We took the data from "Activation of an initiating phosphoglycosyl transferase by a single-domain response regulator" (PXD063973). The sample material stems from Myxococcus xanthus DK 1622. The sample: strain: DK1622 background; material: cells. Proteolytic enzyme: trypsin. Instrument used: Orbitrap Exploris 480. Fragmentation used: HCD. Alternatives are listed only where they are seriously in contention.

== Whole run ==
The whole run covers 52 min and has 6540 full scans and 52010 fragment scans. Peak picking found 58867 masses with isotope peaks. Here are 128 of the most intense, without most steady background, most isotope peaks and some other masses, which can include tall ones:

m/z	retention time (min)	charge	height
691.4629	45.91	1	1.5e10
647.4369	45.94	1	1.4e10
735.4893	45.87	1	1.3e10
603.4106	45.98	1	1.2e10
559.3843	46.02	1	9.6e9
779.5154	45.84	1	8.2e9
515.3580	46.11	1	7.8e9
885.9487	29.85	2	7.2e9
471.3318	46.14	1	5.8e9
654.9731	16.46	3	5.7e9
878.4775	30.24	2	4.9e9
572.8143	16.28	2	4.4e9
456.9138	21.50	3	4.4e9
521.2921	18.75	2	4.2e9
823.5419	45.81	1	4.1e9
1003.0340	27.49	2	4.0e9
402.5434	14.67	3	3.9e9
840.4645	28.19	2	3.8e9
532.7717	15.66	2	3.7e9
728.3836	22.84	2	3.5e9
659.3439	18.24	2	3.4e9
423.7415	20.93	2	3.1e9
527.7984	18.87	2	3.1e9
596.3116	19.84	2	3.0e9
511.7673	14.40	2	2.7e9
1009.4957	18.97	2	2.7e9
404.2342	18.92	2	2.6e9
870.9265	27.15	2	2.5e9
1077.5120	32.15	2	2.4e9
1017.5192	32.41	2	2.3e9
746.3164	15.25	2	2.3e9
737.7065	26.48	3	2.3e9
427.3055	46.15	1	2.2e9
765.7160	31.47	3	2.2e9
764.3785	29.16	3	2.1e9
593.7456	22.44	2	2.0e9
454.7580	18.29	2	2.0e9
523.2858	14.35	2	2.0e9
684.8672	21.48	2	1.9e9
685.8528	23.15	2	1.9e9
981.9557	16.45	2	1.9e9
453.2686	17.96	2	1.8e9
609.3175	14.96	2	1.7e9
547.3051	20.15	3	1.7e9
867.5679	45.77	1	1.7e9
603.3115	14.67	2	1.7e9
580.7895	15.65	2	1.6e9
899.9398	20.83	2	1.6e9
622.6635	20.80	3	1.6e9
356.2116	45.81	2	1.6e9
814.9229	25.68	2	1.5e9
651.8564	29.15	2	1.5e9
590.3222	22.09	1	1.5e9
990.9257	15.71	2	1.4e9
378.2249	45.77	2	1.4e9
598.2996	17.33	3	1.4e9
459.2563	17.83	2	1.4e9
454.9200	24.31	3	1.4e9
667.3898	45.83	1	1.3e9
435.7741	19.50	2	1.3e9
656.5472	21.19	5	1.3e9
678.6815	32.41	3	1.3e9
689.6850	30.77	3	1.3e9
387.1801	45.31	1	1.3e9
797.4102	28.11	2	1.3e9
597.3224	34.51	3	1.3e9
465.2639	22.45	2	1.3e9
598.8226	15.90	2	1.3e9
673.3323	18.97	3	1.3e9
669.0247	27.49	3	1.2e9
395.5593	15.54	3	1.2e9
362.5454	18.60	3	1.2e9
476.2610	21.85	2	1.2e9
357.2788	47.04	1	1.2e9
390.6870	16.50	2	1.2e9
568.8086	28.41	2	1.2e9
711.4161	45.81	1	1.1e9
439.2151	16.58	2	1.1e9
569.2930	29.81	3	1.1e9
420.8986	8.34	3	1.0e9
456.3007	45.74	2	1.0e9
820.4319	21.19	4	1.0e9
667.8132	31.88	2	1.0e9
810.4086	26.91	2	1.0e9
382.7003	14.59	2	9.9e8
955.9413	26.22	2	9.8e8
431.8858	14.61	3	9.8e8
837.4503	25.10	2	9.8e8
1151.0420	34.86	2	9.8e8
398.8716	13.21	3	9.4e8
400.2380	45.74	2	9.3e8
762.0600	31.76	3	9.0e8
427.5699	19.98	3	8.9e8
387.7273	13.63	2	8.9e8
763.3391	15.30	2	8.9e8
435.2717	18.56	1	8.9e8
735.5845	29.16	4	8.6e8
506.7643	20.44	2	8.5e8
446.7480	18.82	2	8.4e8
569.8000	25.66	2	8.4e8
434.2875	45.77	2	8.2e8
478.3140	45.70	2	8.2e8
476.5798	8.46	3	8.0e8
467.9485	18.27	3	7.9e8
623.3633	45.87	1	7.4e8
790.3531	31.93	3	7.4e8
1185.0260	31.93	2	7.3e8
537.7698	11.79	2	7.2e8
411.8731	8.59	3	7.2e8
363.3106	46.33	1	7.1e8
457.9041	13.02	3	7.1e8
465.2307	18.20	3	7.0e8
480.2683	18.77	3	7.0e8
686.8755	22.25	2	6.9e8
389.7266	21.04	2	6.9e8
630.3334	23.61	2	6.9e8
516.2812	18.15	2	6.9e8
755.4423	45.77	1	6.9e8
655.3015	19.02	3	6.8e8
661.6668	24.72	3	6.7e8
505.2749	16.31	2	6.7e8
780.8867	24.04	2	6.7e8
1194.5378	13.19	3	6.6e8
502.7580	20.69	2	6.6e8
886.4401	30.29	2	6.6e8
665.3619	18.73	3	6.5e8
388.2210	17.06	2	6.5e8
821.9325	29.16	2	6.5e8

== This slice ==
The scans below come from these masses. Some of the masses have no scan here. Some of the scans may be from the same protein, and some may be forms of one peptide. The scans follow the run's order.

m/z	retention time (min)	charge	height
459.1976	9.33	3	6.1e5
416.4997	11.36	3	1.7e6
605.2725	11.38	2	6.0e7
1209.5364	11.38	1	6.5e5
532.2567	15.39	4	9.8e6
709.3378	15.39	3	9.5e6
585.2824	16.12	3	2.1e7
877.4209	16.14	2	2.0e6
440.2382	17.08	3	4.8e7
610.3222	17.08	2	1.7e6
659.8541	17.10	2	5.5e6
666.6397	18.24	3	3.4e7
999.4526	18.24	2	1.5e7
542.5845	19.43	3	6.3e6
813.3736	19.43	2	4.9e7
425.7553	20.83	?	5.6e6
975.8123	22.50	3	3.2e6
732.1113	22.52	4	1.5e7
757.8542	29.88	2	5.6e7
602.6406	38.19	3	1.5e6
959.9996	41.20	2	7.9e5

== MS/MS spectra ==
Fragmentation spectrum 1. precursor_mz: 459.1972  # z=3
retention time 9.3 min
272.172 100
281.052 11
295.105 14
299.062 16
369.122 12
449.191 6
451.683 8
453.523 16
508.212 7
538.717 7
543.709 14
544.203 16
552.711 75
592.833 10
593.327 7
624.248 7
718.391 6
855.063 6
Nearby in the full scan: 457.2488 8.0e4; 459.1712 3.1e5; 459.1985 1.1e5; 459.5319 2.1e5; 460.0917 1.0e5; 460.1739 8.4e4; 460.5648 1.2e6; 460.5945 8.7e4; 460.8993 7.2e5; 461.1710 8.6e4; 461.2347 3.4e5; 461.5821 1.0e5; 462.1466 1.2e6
Fragment matches: none
Suggested sequence: no reliable match

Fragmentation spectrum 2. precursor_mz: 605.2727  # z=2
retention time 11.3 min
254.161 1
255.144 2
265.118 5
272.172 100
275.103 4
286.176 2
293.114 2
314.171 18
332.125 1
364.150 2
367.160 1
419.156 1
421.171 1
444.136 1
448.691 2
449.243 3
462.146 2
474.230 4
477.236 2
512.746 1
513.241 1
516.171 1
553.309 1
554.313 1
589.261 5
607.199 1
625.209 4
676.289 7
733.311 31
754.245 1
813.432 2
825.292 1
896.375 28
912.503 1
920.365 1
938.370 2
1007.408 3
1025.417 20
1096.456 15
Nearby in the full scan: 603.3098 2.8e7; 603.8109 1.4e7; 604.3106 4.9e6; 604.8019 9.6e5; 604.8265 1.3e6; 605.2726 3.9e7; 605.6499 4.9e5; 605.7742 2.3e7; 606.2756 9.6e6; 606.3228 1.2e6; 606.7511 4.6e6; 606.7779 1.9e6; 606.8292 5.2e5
Fragment matches: 272.172: y2 | 474.230: y4 | 589.261: y5 | 676.289: y6 | 733.311: y7 | 367.160: y7++ | 896.375: y8 | 448.691: y8++ | 1025.417: y9 | 1096.456: y10 | 314.171: b3 | 477.236: b4 | 938.370: b9 | 254.161: y2-H2O | 255.144: y2-NH3 | 1007.408: y9-H2O | 920.365: b9-H2O | 286.176: a3 | 449.243: a4 | 265.118: int. EY-CO | 275.103: int. EY-H2O | 293.114: int. EY | 364.150: int. AEY | 421.171: int. AEYG
Suggested sequence: IAEYGSDSDPR (99%)

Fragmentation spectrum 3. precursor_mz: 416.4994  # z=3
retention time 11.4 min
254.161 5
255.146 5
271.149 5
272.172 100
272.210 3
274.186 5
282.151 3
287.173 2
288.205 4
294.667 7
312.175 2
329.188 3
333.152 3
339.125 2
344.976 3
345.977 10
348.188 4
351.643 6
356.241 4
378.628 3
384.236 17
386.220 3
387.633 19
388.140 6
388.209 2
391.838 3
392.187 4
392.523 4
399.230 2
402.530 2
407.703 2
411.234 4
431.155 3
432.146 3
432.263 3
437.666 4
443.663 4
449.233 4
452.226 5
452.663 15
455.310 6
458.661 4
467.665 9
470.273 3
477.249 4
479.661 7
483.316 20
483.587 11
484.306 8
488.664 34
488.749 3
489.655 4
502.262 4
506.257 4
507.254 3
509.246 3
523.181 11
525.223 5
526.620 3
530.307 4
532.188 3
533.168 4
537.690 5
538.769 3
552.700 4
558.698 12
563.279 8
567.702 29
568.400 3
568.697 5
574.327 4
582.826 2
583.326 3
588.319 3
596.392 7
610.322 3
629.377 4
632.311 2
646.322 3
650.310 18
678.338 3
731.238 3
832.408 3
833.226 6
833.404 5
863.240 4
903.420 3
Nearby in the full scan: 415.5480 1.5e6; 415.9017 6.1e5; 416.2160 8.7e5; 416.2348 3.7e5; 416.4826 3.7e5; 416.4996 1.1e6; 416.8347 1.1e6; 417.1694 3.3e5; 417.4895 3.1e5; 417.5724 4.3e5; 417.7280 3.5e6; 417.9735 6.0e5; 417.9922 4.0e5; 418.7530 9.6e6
Fragment matches: 272.172: y2 | 467.665: y8++ | 532.188: y9++ | 567.702: y10++ | 254.161: y2-H2O | 255.146: y2-NH3 | 458.661: y8-H2O++ | 523.181: y9-H2O++ | 558.698: y10-H2O++
Suggested sequence: IAEYGSDSDPR plus a calcium ion in place of two protons (+37.947 Da), site not determined (40%)

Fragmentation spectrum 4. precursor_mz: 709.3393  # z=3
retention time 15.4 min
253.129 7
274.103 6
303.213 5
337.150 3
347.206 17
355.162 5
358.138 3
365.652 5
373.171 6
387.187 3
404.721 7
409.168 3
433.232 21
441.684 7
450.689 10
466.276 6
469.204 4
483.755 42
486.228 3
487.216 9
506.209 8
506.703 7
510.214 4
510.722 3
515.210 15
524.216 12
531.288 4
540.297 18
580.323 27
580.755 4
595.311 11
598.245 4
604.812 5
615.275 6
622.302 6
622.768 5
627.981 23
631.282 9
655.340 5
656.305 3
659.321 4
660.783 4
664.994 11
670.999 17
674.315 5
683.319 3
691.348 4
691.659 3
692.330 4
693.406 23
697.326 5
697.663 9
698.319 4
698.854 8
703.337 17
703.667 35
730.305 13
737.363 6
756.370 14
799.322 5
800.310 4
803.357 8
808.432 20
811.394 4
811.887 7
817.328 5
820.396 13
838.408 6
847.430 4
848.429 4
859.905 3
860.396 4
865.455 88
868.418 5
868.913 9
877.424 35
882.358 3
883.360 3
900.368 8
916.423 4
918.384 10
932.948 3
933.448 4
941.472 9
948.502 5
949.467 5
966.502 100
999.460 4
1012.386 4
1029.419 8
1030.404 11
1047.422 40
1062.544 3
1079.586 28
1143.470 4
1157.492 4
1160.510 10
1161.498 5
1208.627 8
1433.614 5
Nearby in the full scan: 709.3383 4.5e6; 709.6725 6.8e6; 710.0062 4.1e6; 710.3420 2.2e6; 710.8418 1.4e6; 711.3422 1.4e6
Fragment matches: 303.213: y2 | 466.276: y3 | 580.323: y4 | 693.406: y5 | 347.206: y5++ | 808.432: y6 | 404.721: y6++ | 865.455: y7 | 433.232: y7++ | 966.502: y8 | 483.755: y8++ | 1079.586: y9 | 540.297: y9++ | 1208.627: y10 | 604.812: y10++ | 655.340: y11++ | 698.854: y12++ | 756.370: y13++ | 820.396: y14++ | 877.424: y15++ | 941.472: y16++ | 627.981: y16+++ | 670.999: y17+++ | 373.171: b3 | 487.216: b4 | 615.275: b5 | 730.305: b6 | 365.652: b6++ | 817.328: b7 | 409.168: b7++ | 918.384: b8 | 1047.422: b9 | 524.216: b9++ | 1160.510: b10 | 580.755: b10++ | 631.282: b11++ | 1433.614: b13 | 847.430: y7-H2O | 848.429: y7-NH3 | 948.502: y8-H2O | 949.467: y8-NH3 | 1062.544: y9-NH3 | 531.288: y9-H2O++ | 811.394: y14-H2O++ | 811.887: y14-NH3++ | 868.418: y15-H2O++ | 868.913: y15-NH3++ | 932.948: y16-NH3++ | 355.162: b3-H2O | 469.204: b4-H2O | 598.245: b5-NH3 | 799.322: b7-H2O | 800.310: b7-NH3 | 900.368: b8-H2O | 450.689: b8-H2O++ | 1029.419: b9-H2O | 1030.404: b9-NH3 | 515.210: b9-H2O++ | 1143.470: b10-NH3 | 622.768: b11-NH3++ | 703.337: p-H2O+++ | 703.667: p-NH3+++ | 274.103: int. TGD | 358.138: int. NQD | 387.187: int. LTGD | 486.228: int. KNQD | 933.448: y16-NH3++ M+1
Suggested sequence: DEKNQDSTELTGDINYRK (99%)

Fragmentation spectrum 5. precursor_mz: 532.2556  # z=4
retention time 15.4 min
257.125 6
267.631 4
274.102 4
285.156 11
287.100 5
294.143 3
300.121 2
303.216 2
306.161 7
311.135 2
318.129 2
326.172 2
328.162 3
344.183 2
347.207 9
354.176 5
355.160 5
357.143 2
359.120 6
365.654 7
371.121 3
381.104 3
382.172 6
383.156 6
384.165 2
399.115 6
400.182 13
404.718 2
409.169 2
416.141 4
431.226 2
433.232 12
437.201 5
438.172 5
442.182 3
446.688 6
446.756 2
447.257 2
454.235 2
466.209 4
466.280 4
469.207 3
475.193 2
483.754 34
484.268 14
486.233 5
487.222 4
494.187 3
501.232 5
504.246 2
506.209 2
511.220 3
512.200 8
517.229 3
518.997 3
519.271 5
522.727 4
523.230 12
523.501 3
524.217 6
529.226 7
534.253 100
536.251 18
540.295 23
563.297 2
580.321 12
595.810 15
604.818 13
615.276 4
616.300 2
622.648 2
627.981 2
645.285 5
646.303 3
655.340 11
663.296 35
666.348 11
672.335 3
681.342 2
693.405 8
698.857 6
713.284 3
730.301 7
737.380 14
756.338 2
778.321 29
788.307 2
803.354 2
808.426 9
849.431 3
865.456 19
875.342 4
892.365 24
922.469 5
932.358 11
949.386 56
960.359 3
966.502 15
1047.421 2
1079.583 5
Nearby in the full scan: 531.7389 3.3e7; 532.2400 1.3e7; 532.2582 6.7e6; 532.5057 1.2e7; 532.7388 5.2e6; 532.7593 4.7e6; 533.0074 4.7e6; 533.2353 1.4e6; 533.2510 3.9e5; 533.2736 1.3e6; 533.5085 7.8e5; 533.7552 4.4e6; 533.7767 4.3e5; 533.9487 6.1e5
Same neutral mass as scan 4, in a different charge state and at about the same time. Recurring here: that scan's y8, y8++, y9, y9++, y10++, y11++, y12++ and y16+++.
Fragment matches: 303.216: y2 | 466.280: y3 | 580.321: y4 | 693.405: y5 | 347.207: y5++ | 808.426: y6 | 404.718: y6++ | 865.456: y7 | 433.232: y7++ | 966.502: y8 | 483.754: y8++ | 1079.583: y9 | 540.295: y9++ | 604.818: y10++ | 655.340: y11++ | 698.857: y12++ | 627.981: y16+++ | 487.222: b4 | 615.276: b5 | 730.301: b6 | 365.654: b6++ | 409.169: b7++ | 1047.421: b9 | 524.217: b9++ | 563.297: y4-NH3 | 595.810: y10-H2O++ | 355.160: b3-H2O | 469.207: b4-H2O | 713.284: b6-NH3 | 357.143: b6-NH3++ | 274.102: int. TGD | 300.121: int. STE-H2O | 318.129: int. STE | 326.172: int. TEL-H2O | 344.183: int. TEL | 486.233: int. KNQD
Suggested sequence: DEKNQDSTELTGDINYRK (99%)
Likely also present: LGNDEPMMR, 2+, precursor 531.74. Ions: 285.156: b3 | 306.161: y2 | 400.182: b4 | 437.201: y3 | 529.226: b5 | 534.253: y4 | 663.296: y5 | 778.321: y6 | 892.365: y7 | 949.386: y8

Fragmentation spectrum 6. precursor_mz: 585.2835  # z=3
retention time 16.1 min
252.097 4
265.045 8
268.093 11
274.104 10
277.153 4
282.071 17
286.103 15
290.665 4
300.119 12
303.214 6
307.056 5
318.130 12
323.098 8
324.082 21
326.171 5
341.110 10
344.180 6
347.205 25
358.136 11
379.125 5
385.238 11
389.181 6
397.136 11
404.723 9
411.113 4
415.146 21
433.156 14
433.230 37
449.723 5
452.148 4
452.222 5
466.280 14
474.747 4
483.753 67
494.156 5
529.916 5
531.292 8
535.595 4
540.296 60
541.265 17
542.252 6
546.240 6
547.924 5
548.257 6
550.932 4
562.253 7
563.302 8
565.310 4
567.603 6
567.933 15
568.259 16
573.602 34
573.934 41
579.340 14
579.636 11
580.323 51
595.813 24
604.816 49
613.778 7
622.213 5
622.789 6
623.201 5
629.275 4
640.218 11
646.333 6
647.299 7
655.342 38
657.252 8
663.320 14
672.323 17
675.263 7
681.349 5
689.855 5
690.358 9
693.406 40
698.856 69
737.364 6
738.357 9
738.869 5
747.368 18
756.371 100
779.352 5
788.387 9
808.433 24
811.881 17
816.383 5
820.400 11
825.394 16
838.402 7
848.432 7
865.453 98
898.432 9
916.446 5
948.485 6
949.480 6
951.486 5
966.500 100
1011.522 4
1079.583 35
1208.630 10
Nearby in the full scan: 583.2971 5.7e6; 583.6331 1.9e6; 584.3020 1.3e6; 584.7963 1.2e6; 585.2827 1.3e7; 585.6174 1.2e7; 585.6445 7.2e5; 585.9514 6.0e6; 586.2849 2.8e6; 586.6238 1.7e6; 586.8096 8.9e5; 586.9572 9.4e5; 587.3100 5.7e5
Against scan 5, the neutral mass is about 372.16 Da lighter. The peaks in common include that scan's y7++, y8, y8++, y9, y9++, y10++, y11++ and y12++. Shifted by that mass: scan 5's b6 to 358.136 (b3 here), b9 to 675.263 (b6 here).
Fragment matches: 303.214: y2 | 466.280: y3 | 580.323: y4 | 290.665: y4++ | 693.406: y5 | 347.205: y5++ | 808.433: y6 | 404.723: y6++ | 865.453: y7 | 433.230: y7++ | 966.500: y8 | 483.753: y8++ | 1079.583: y9 | 540.296: y9++ | 1208.630: y10 | 604.816: y10++ | 655.342: y11++ | 698.856: y12++ | 756.371: y13++ | 820.400: y14++ | 358.136: b3 | 675.263: b6 | 848.432: y7-NH3 | 948.485: y8-H2O | 949.480: y8-NH3 | 474.747: y8-H2O++ | 531.292: y9-H2O++ | 595.813: y10-H2O++ | 646.333: y11-H2O++ | 689.855: y12-H2O++ | 747.368: y13-H2O++ | 811.881: y14-NH3++ | 341.110: b3-NH3 | 657.252: b6-H2O | 274.104: int. TGD | 300.119: int. STE-H2O | 318.130: int. STE | 326.171: int. TEL-H2O | 344.180: int. TEL | 433.156: int. DSTE | 690.358: y12-H2O++ M+1
Suggested sequence: NQDSTELTGDINYRK (99%)

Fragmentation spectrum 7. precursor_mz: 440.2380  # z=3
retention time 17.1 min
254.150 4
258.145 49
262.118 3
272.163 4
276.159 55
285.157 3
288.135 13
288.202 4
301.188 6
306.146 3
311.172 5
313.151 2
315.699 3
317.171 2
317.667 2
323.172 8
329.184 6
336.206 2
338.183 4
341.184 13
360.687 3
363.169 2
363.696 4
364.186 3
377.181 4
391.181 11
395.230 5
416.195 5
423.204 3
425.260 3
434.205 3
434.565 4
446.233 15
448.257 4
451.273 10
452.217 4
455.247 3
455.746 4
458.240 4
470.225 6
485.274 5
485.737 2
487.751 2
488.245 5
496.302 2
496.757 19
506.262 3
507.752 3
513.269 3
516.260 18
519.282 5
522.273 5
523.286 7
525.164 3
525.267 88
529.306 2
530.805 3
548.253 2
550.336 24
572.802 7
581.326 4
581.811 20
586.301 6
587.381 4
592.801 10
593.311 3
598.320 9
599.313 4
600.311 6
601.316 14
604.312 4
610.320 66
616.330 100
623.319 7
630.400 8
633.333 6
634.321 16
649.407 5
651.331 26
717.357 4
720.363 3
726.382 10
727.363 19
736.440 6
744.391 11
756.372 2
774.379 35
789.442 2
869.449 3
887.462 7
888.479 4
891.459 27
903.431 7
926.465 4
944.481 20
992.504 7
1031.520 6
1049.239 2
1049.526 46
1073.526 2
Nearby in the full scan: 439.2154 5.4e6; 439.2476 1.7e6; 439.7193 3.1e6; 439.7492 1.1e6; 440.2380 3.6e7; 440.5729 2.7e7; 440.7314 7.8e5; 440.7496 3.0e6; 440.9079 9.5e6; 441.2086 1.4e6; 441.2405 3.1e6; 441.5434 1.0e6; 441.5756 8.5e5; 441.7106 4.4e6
Fragment matches: 276.159: y2 | 391.181: y3 | 519.282: y4 | 616.330: y5 | 744.391: y6 | 891.459: y7 | 446.233: y7++ | 992.504: y8 | 496.757: y8++ | 1049.526: y9 | 525.267: y9++ | 581.811: y10++ | 610.320: y11++ | 258.145: y2-H2O | 598.320: y5-H2O | 726.382: y6-H2O | 727.363: y6-NH3 | 363.696: y6-H2O++ | 364.186: y6-NH3++ | 487.751: y8-H2O++ | 488.245: y8-NH3++ | 1031.520: y9-H2O | 516.260: y9-H2O++ | 572.802: y10-H2O++ | 601.316: y11-H2O++ | 513.269: b10-H2O++ | 434.565: p-NH3+++ | 254.150: int. IGT-H2O | 272.163: int. IGT | 288.135: int. GTF-H2O | 306.146: int. GTF | 329.184: int. GIGT | 341.184: int. PKD | 377.181: int. TFQ | 434.205: int. GTFQ | 470.225: int. PKDE
Suggested sequence: VGIGTFQPKDEK (99%)

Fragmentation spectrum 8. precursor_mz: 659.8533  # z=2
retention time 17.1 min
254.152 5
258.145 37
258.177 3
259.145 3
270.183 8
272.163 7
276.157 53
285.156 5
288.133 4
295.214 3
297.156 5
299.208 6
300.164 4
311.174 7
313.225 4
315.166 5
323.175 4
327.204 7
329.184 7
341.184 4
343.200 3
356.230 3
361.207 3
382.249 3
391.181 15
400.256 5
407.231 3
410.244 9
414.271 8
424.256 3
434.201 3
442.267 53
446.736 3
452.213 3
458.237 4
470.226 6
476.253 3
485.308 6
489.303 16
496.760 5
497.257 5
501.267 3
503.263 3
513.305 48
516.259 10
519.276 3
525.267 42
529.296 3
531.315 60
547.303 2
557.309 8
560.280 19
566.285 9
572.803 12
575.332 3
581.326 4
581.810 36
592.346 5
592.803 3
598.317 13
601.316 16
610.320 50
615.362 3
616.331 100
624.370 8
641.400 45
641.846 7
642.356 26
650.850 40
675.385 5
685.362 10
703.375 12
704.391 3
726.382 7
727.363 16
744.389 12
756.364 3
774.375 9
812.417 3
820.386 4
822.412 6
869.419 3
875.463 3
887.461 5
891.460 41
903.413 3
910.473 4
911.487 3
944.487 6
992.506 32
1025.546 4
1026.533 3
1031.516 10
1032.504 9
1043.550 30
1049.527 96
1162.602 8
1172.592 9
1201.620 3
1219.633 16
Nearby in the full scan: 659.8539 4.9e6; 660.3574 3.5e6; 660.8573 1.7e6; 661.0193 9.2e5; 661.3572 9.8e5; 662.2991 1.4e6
The same neutral mass as scan 7, in a different charge state and at about the same time. Recurring here: that scan's y6, y7, y8, y8++, y9, y9++, y10++ and y11++.
Fragment matches: 276.157: y2 | 391.181: y3 | 519.276: y4 | 616.331: y5 | 744.389: y6 | 891.460: y7 | 992.506: y8 | 496.760: y8++ | 1049.527: y9 | 525.267: y9++ | 1162.602: y10 | 581.810: y10++ | 1219.633: y11 | 610.320: y11++ | 270.183: b3 | 327.204: b4 | 703.375: b7 | 1043.550: b10 | 1172.592: b11 | 258.145: y2-H2O | 501.267: y4-H2O | 598.317: y5-H2O | 726.382: y6-H2O | 727.363: y6-NH3 | 1031.516: y9-H2O | 1032.504: y9-NH3 | 516.259: y9-H2O++ | 572.803: y10-H2O++ | 1201.620: y11-H2O | 601.316: y11-H2O++ | 410.244: b5-H2O | 557.309: b6-H2O | 685.362: b7-H2O | 911.487: b9-NH3 | 1025.546: b10-H2O | 1026.533: b10-NH3 | 299.208: a4 | 675.385: a7 | 650.850: p-H2O++ | 254.152: int. IGT-H2O | 272.163: int. IGT | 329.184: int. GIGT | 341.184: int. PKD | 434.201: int. GTFQ | 470.226: int. PKDE | 497.257: y8++ M+1
Suggested sequence: VGIGTFQPKDEK (99%)

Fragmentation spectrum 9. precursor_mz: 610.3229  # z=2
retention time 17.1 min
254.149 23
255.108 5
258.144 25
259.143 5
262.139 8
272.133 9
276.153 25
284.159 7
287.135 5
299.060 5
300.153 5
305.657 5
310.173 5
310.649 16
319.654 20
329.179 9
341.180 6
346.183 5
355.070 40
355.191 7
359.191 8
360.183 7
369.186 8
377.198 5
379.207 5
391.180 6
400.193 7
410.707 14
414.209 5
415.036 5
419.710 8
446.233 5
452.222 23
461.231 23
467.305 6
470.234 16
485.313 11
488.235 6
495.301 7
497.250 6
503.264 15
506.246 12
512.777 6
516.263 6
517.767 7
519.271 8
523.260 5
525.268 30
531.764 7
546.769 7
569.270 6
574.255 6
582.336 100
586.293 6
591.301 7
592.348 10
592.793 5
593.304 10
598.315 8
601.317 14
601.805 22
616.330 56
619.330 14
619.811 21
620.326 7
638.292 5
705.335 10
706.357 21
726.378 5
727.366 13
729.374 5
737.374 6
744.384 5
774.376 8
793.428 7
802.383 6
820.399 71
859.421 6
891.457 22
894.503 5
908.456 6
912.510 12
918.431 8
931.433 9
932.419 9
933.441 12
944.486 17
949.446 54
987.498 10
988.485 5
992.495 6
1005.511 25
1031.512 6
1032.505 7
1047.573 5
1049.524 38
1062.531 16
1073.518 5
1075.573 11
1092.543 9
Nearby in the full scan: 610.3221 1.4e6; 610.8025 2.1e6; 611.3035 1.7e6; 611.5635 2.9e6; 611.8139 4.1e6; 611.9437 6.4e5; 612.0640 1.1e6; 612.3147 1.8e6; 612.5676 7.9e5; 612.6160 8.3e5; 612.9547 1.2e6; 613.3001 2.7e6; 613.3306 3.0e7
Relative to scan 8, the neutral mass is about 99.06 Da lighter. The two peak together, so the shorter may have broken off the longer in the ion source. Shared peaks include scan 8's y3, y4, y5, y6, y7, y8, y9 and y9++. Shifted by that mass: scan 8's b10 to 944.486 (b9 here), b11 to 1073.518 (b10 here).
Fragment matches: 276.153: y2 | 391.180: y3 | 519.271: y4 | 616.330: y5 | 744.384: y6 | 891.457: y7 | 446.233: y7++ | 992.495: y8 | 1049.524: y9 | 525.268: y9++ | 329.179: b4 | 944.486: b9 | 1073.518: b10 | 258.144: y2-H2O | 598.315: y5-H2O | 300.153: y5-NH3++ | 726.378: y6-H2O | 727.366: y6-NH3 | 488.235: y8-NH3++ | 1031.512: y9-H2O | 1032.505: y9-NH3 | 516.263: y9-H2O++ | 586.293: b6-H2O | 601.317: p-H2O++ | 601.805: p-NH3++ | 341.180: int. PKD
Suggested sequence: GIGTFQPKDEK (90%)

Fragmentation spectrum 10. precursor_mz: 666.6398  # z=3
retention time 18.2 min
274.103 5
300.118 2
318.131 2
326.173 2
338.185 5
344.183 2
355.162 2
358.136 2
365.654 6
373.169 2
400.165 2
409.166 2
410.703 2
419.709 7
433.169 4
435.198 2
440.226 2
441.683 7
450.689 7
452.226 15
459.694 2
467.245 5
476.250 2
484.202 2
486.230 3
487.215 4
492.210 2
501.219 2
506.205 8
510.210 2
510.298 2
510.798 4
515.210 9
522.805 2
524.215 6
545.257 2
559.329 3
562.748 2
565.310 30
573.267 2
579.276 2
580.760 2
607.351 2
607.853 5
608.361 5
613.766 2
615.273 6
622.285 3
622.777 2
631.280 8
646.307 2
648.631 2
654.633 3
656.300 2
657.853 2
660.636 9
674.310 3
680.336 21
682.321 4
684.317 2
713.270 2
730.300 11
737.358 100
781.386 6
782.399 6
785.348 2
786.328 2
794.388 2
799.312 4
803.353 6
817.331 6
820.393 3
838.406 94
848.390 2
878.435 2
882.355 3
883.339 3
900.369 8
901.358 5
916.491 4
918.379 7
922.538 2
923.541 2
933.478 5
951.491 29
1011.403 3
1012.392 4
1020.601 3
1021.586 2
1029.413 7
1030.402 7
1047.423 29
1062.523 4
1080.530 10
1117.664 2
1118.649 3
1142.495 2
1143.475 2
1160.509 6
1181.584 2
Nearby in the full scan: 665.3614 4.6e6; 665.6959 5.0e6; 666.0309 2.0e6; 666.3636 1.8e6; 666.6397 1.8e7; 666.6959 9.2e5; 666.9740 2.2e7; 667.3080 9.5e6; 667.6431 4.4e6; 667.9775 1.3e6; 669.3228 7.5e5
Relative to scan 5, this peptide measures about 128.10 Da lighter. Shared peaks include that scan's b4, b5, b6, b6++, b7++, b9 and b9++. Moved by the same mass: scan 5's y3 to 338.185 (y2 here), y4 to 452.226 (y3 here), y5 to 565.310 (y4 here), y6 to 680.336 (y5 here), y7 to 737.358 (y6 here).
Fragment matches: 338.185: y2 | 452.226: y3 | 565.310: y4 | 680.336: y5 | 737.358: y6 | 838.406: y7 | 419.709: y7++ | 951.491: y8 | 476.250: y8++ | 1080.530: y9 | 1181.584: y10 | 373.169: b3 | 487.215: b4 | 615.273: b5 | 730.300: b6 | 365.654: b6++ | 817.331: b7 | 409.166: b7++ | 918.379: b8 | 459.694: b8++ | 1047.423: b9 | 524.215: b9++ | 1160.509: b10 | 580.760: b10++ | 631.280: b11++ | 435.198: y3-NH3 | 820.393: y7-H2O | 410.703: y7-H2O++ | 933.478: y8-H2O | 467.245: y8-H2O++ | 1062.523: y9-H2O | 355.162: b3-H2O | 713.270: b6-NH3 | 400.165: b7-H2O++ | 900.369: b8-H2O | 901.358: b8-NH3 | 450.689: b8-H2O++ | 1029.413: b9-H2O | 1030.402: b9-NH3 | 515.210: b9-H2O++ | 1142.495: b10-H2O | 1143.475: b10-NH3 | 660.636: p-H2O+++ | 274.103: int. TGD | 300.118: int. STE-H2O | 318.131: int. STE | 326.173: int. TEL-H2O | 344.183: int. TEL | 358.136: int. NQD | 486.230: int. KNQD
Suggested sequence: DEKNQDSTELTGDINYR (99%)

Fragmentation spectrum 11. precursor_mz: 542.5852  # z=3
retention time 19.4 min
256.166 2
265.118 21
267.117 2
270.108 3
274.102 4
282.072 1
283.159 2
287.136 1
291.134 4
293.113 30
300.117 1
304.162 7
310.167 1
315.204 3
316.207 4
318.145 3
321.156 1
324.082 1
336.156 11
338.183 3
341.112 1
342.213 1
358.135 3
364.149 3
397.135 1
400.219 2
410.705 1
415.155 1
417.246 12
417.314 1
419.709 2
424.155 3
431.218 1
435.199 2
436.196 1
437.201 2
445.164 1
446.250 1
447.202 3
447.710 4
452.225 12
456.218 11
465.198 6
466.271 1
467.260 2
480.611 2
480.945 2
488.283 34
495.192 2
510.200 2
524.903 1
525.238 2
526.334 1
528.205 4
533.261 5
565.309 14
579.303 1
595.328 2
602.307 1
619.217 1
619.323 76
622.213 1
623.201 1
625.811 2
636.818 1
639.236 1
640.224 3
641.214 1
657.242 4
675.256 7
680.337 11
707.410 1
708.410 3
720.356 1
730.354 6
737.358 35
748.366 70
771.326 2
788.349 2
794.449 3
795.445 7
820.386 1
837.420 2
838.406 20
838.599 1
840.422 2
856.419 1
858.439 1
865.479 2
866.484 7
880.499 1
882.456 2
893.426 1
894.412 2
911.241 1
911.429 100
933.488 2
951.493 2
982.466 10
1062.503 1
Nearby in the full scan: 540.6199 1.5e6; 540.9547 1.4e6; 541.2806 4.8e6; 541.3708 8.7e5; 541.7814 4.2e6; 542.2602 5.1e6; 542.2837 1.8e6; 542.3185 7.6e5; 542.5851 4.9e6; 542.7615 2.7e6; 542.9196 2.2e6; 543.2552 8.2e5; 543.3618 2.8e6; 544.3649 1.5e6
Against scan 6, this peptide measures about 128.09 Da lighter. Shared peaks include scan 6's b3 and b6. Moved by the same mass, divided by the ion's charge: scan 6's y3 to 338.183 (y2 here), y4 to 452.225 (y3 here), y5 to 565.309 (y4 here), y5++ to 283.159 (y4++ here), y6 to 680.337 (y5 here).
Fragment matches: 338.183: y2 | 452.225: y3 | 565.309: y4 | 283.159: y4++ | 680.337: y5 | 737.358: y6 | 838.406: y7 | 419.709: y7++ | 951.493: y8 | 358.135: b3 | 445.164: b4 | 675.256: b6 | 788.349: b7 | 321.156: y2-NH3 | 435.199: y3-NH3 | 820.386: y7-H2O | 410.705: y7-H2O++ | 933.488: y8-H2O | 625.811: y11-H2O++ | 341.112: b3-NH3 | 528.205: b5-H2O | 657.242: b6-H2O | 771.326: b7-NH3 | 274.102: int. TGD
Suggested sequence: NQDSTELTGDINYR (99%)
Likely also present: TAYEMALER, 2+, precursor 542.26. Ions: 304.162: y2 | 336.156: b3 | 417.246: y3 | 465.198: b4 | 488.283: y4 | 619.323: y5 | 748.366: y6 | 911.429: y7 | 982.466: y8

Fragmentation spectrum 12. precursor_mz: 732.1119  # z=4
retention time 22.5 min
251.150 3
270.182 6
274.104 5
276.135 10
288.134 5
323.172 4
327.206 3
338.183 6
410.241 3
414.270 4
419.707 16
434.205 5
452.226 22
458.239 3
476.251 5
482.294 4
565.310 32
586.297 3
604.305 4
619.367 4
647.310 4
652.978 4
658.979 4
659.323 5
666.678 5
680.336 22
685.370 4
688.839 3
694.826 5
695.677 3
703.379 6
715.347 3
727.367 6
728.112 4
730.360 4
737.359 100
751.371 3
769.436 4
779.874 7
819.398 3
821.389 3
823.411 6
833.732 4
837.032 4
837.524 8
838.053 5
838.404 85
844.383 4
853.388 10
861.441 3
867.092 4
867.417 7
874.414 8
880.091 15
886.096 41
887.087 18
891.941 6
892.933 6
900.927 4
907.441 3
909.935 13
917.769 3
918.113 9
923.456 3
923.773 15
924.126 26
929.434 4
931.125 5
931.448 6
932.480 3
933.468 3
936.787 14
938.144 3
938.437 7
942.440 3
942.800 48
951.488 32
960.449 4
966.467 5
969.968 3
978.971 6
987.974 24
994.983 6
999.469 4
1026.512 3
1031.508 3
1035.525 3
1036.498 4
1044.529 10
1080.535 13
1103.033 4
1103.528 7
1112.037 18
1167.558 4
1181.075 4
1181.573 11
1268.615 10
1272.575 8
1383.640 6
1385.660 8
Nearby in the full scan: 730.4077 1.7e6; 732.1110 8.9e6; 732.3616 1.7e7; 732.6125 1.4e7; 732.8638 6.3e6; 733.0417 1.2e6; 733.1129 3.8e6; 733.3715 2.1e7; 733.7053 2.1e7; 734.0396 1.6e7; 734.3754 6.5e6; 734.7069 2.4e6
Relative to scan 10, this peptide measures about 927.52 Da heavier. Recurring here: that scan's y5, y6, y7, y7++, y8, y8++, y9 and y10. Shifted by that mass, divided by the ion's charge: scan 10's b8++ to 923.456 (b17++ here), b9++ to 987.974 (b18++ here), b10++ to 1044.529 (b19++ here).
Fragment matches: 338.183: y2 | 452.226: y3 | 565.310: y4 | 680.336: y5 | 737.359: y6 | 838.404: y7 | 419.707: y7++ | 951.488: y8 | 476.251: y8++ | 1080.535: y9 | 1181.573: y10 | 1268.615: y11 | 1383.640: y12 | 999.469: y17++ | 1112.037: y19++ | 867.092: y22+++ | 886.096: y23+++ | 923.773: y24+++ | 942.800: y25+++ | 270.182: b3 | 327.206: b4 | 703.379: b7 | 923.456: b17++ | 987.974: b18++ | 658.979: b18+++ | 1044.529: b19++ | 730.360: b20+++ | 1181.075: b22++ | 917.769: b25+++ | 821.389: y7-NH3 | 933.468: y8-H2O | 1103.033: y19-H2O++ | 1103.528: y19-NH3++ | 1167.558: y20-NH3++ | 410.241: b5-H2O | 685.370: b7-H2O | 1026.512: b10-NH3 | 978.971: b18-H2O++ | 1035.525: b19-H2O++ | 274.104: int. TGD | 276.135: int. FQ | 434.205: int. GTFQ
Suggested sequence: VGIGTFQPKDEKNQDSTELTGDINYR (99%)

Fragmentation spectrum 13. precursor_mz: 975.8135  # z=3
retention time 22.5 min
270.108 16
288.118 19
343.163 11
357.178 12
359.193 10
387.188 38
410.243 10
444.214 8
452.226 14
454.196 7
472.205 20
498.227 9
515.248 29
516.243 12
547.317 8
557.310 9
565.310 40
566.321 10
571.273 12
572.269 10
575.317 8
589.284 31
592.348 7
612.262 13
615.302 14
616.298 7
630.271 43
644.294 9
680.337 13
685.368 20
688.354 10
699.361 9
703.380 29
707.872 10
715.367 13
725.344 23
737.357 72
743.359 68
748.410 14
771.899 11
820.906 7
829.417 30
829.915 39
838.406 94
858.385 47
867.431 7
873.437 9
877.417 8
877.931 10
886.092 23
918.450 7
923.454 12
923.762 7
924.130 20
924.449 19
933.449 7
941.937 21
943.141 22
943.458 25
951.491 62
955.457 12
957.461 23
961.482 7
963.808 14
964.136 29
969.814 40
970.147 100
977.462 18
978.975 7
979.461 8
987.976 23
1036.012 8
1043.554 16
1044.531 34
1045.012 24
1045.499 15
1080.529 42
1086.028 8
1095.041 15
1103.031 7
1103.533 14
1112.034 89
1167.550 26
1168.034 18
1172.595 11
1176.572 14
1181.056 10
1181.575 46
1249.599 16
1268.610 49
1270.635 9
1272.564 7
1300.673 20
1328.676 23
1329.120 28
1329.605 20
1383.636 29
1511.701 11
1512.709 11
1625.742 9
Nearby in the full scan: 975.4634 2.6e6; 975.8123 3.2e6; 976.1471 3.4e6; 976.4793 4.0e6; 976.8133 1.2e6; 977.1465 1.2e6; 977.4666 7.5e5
The same neutral mass as scan 12, in a different charge state and at about the same time. The peaks in common include that scan's y7, y8, y9, y10, y11, y12, y19++ and y23+++.
Fragment matches: 452.226: y3 | 565.310: y4 | 680.337: y5 | 737.357: y6 | 838.406: y7 | 951.491: y8 | 1080.529: y9 | 1181.575: y10 | 1268.610: y11 | 1383.636: y12 | 1511.701: y13 | 1625.742: y14 | 877.417: y15++ | 941.937: y16++ | 1112.034: y19++ | 1249.599: y21++ | 886.092: y23+++ | 575.317: b6 | 703.380: b7 | 1043.554: b10 | 1172.595: b11 | 1300.673: b12 | 707.872: b13++ | 771.899: b14++ | 829.417: b15++ | 923.454: b17++ | 987.976: b18++ | 1044.531: b19++ | 1095.041: b20++ | 1181.056: b22++ | 1103.031: y19-H2O++ | 1103.533: y19-NH3++ | 1167.550: y20-NH3++ | 410.243: b5-H2O | 557.310: b6-H2O | 685.368: b7-H2O | 699.361: b13-NH3++ | 820.906: b15-NH3++ | 978.975: b18-H2O++ | 979.461: b18-NH3++ | 1036.012: b19-NH3++ | 1086.028: b20-H2O++ | 969.814: p-H2O+++ | 970.147: p-NH3+++ | 343.163: int. DIN | 387.188: int. LTGD | 829.915: b15++ M+1 | 1512.709: y13 M+1
Suggested sequence: VGIGTFQPKDEKNQDSTELTGDINYR (99%)

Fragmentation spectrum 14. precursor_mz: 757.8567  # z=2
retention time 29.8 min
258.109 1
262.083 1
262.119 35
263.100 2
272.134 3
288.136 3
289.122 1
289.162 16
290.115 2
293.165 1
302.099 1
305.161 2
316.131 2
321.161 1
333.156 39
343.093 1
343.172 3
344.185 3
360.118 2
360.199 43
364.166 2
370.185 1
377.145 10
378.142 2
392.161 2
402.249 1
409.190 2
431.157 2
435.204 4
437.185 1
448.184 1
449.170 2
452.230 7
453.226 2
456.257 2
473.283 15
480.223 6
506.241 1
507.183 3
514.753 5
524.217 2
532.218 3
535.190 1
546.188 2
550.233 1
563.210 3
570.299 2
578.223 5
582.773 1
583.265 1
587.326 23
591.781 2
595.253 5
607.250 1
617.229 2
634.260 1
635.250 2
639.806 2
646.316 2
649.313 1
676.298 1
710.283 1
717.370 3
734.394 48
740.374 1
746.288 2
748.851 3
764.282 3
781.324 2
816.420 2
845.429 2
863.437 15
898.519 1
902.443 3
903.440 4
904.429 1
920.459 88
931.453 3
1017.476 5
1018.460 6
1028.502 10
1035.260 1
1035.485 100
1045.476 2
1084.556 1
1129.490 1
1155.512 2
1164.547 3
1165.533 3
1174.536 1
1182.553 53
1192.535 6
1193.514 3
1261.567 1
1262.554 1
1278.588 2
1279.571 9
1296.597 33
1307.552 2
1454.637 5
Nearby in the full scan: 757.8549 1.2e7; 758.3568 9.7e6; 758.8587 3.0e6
Fragment matches: 289.162: y2 | 360.199: y3 | 473.283: y4 | 587.326: y5 | 734.394: y6 | 863.437: y7 | 920.459: y8 | 1035.485: y9 | 1182.553: y10 | 591.781: y10++ | 1296.597: y11 | 333.156: b3 | 480.223: b4 | 595.253: b5 | 1155.512: b10 | 272.134: y2-NH3 | 343.172: y3-NH3 | 456.257: y4-NH3 | 570.299: y5-NH3 | 717.370: y6-NH3 | 845.429: y7-H2O | 902.443: y8-H2O | 903.440: y8-NH3 | 1017.476: y9-H2O | 1018.460: y9-NH3 | 1164.547: y10-H2O | 1165.533: y10-NH3 | 582.773: y10-H2O++ | 583.265: y10-NH3++ | 1278.588: y11-H2O | 1279.571: y11-NH3 | 316.131: b3-NH3 | 578.223: b5-NH3 | 634.260: b6-H2O | 635.250: b6-NH3 | 764.282: b7-NH3 | 305.161: a3 | 452.230: a4 | 748.851: p-H2O++ | 262.119: int. FN | 263.100: int. FD | 302.099: int. DGE | 377.145: int. NFD | 409.190: int. FNF | 448.184: int. GEFN | 449.170: int. FDGE | 524.217: int. FNFD
Suggested sequence: AFNFDGEFNIANR (99%)

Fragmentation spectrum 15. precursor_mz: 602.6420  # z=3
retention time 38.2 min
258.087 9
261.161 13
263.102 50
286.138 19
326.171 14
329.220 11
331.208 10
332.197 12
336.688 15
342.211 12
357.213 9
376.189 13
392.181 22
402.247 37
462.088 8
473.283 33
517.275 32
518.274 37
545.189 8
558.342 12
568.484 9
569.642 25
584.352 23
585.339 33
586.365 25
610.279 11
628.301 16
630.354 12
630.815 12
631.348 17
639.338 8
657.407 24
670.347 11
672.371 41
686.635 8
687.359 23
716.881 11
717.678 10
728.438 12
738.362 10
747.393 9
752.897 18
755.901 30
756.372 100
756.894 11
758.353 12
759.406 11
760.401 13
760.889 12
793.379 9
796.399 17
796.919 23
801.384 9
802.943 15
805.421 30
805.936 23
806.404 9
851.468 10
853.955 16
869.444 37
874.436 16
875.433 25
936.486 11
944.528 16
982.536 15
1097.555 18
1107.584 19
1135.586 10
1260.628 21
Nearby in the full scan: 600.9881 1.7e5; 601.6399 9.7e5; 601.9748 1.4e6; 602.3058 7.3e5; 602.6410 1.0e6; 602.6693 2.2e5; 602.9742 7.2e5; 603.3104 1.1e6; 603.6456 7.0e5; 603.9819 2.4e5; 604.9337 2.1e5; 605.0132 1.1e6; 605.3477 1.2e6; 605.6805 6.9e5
Fragment matches: 628.301: y5 | 756.372: y7 | 869.444: y8 | 982.536: y9 | 1097.555: y10 | 1260.628: y11 | 630.815: y11++ | 687.359: y12++ | 760.889: y13++ | 796.399: y14++ | 286.138: b3 | 1107.584: b10 | 738.362: y7-H2O | 332.197: int. AFL | 392.181: int. LYD
Suggested sequence: DVAFLYDLLGASQEHK (99%)

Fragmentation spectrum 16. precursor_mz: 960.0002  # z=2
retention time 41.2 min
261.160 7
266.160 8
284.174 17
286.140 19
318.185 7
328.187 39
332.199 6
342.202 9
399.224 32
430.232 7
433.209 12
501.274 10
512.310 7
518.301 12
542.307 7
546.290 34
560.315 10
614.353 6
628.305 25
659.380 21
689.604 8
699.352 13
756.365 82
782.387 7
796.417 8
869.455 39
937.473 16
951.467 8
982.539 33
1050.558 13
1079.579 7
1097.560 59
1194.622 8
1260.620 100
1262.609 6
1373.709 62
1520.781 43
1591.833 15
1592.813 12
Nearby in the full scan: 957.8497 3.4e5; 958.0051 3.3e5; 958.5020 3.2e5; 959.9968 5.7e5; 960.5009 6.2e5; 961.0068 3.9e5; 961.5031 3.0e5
Compared with scan 15, this peptide measures about 113.08 Da heavier. Shared peaks include scan 15's y5, y7, y8, y9, y10, y11 and y14++. Moved by the same mass: scan 15's b3 to 399.224 (b4 here).
Fragment matches: 284.174: y2 | 628.305: y5 | 699.352: y6 | 756.365: y7 | 869.455: y8 | 982.539: y9 | 1097.560: y10 | 1260.620: y11 | 1373.709: y12 | 1520.781: y13 | 1591.833: y14 | 796.417: y14++ | 328.187: b3 | 399.224: b4 | 546.290: b5 | 659.380: b6 | 937.473: b8 | 1050.558: b9 | 518.301: a5 | 951.467: p-NH3++ | 261.160: int. FL | 286.140: int. DVA | 318.185: int. VAF | 332.199: int. AFL | 342.202: int. DLL | 433.209: int. DVAF
Suggested sequence: LDVAFLYDLLGASQEHK (99%)

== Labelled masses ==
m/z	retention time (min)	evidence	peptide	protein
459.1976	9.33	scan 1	unknown	-
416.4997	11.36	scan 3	IAEYGSDSDPR, carrying a calcium ion in place of two protons (+37.947 Da) at an undetermined site (only a guess)	prkA, if the peptide is right
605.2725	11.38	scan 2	IAEYGSDSDPR	prkA
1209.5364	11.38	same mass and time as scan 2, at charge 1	IAEYGSDSDPR	prkA
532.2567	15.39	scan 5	DEKNQDSTELTGDINYRK	prkA
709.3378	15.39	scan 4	DEKNQDSTELTGDINYRK	prkA
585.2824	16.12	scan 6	NQDSTELTGDINYRK	prkA
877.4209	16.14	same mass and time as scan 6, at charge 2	NQDSTELTGDINYRK	prkA
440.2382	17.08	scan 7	VGIGTFQPKDEK	prkA
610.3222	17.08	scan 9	GIGTFQPKDEK	prkA
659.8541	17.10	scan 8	VGIGTFQPKDEK	prkA
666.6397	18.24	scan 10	DEKNQDSTELTGDINYR	prkA
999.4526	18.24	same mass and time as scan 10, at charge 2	DEKNQDSTELTGDINYR	prkA
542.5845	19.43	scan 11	NQDSTELTGDINYR	prkA
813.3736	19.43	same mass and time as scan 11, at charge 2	NQDSTELTGDINYR	prkA
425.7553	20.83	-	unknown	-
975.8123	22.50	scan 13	VGIGTFQPKDEKNQDSTELTGDINYR	prkA
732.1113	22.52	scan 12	VGIGTFQPKDEKNQDSTELTGDINYR	prkA
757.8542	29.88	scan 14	AFNFDGEFNIANR	prkA
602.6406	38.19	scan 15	DVAFLYDLLGASQEHK	prkA
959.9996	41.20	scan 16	LDVAFLYDLLGASQEHK	prkA

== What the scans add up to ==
- Scans 2, 4, 5, 6, 7, 8, 9, 10, 11, 12, 13, 14, 15 and 16: 11 peptides of PrkA protein (prkA, Q1D060). These scans cover residues 247-297 and 308-324 of its 687 residues. Scan 3 may belong here too.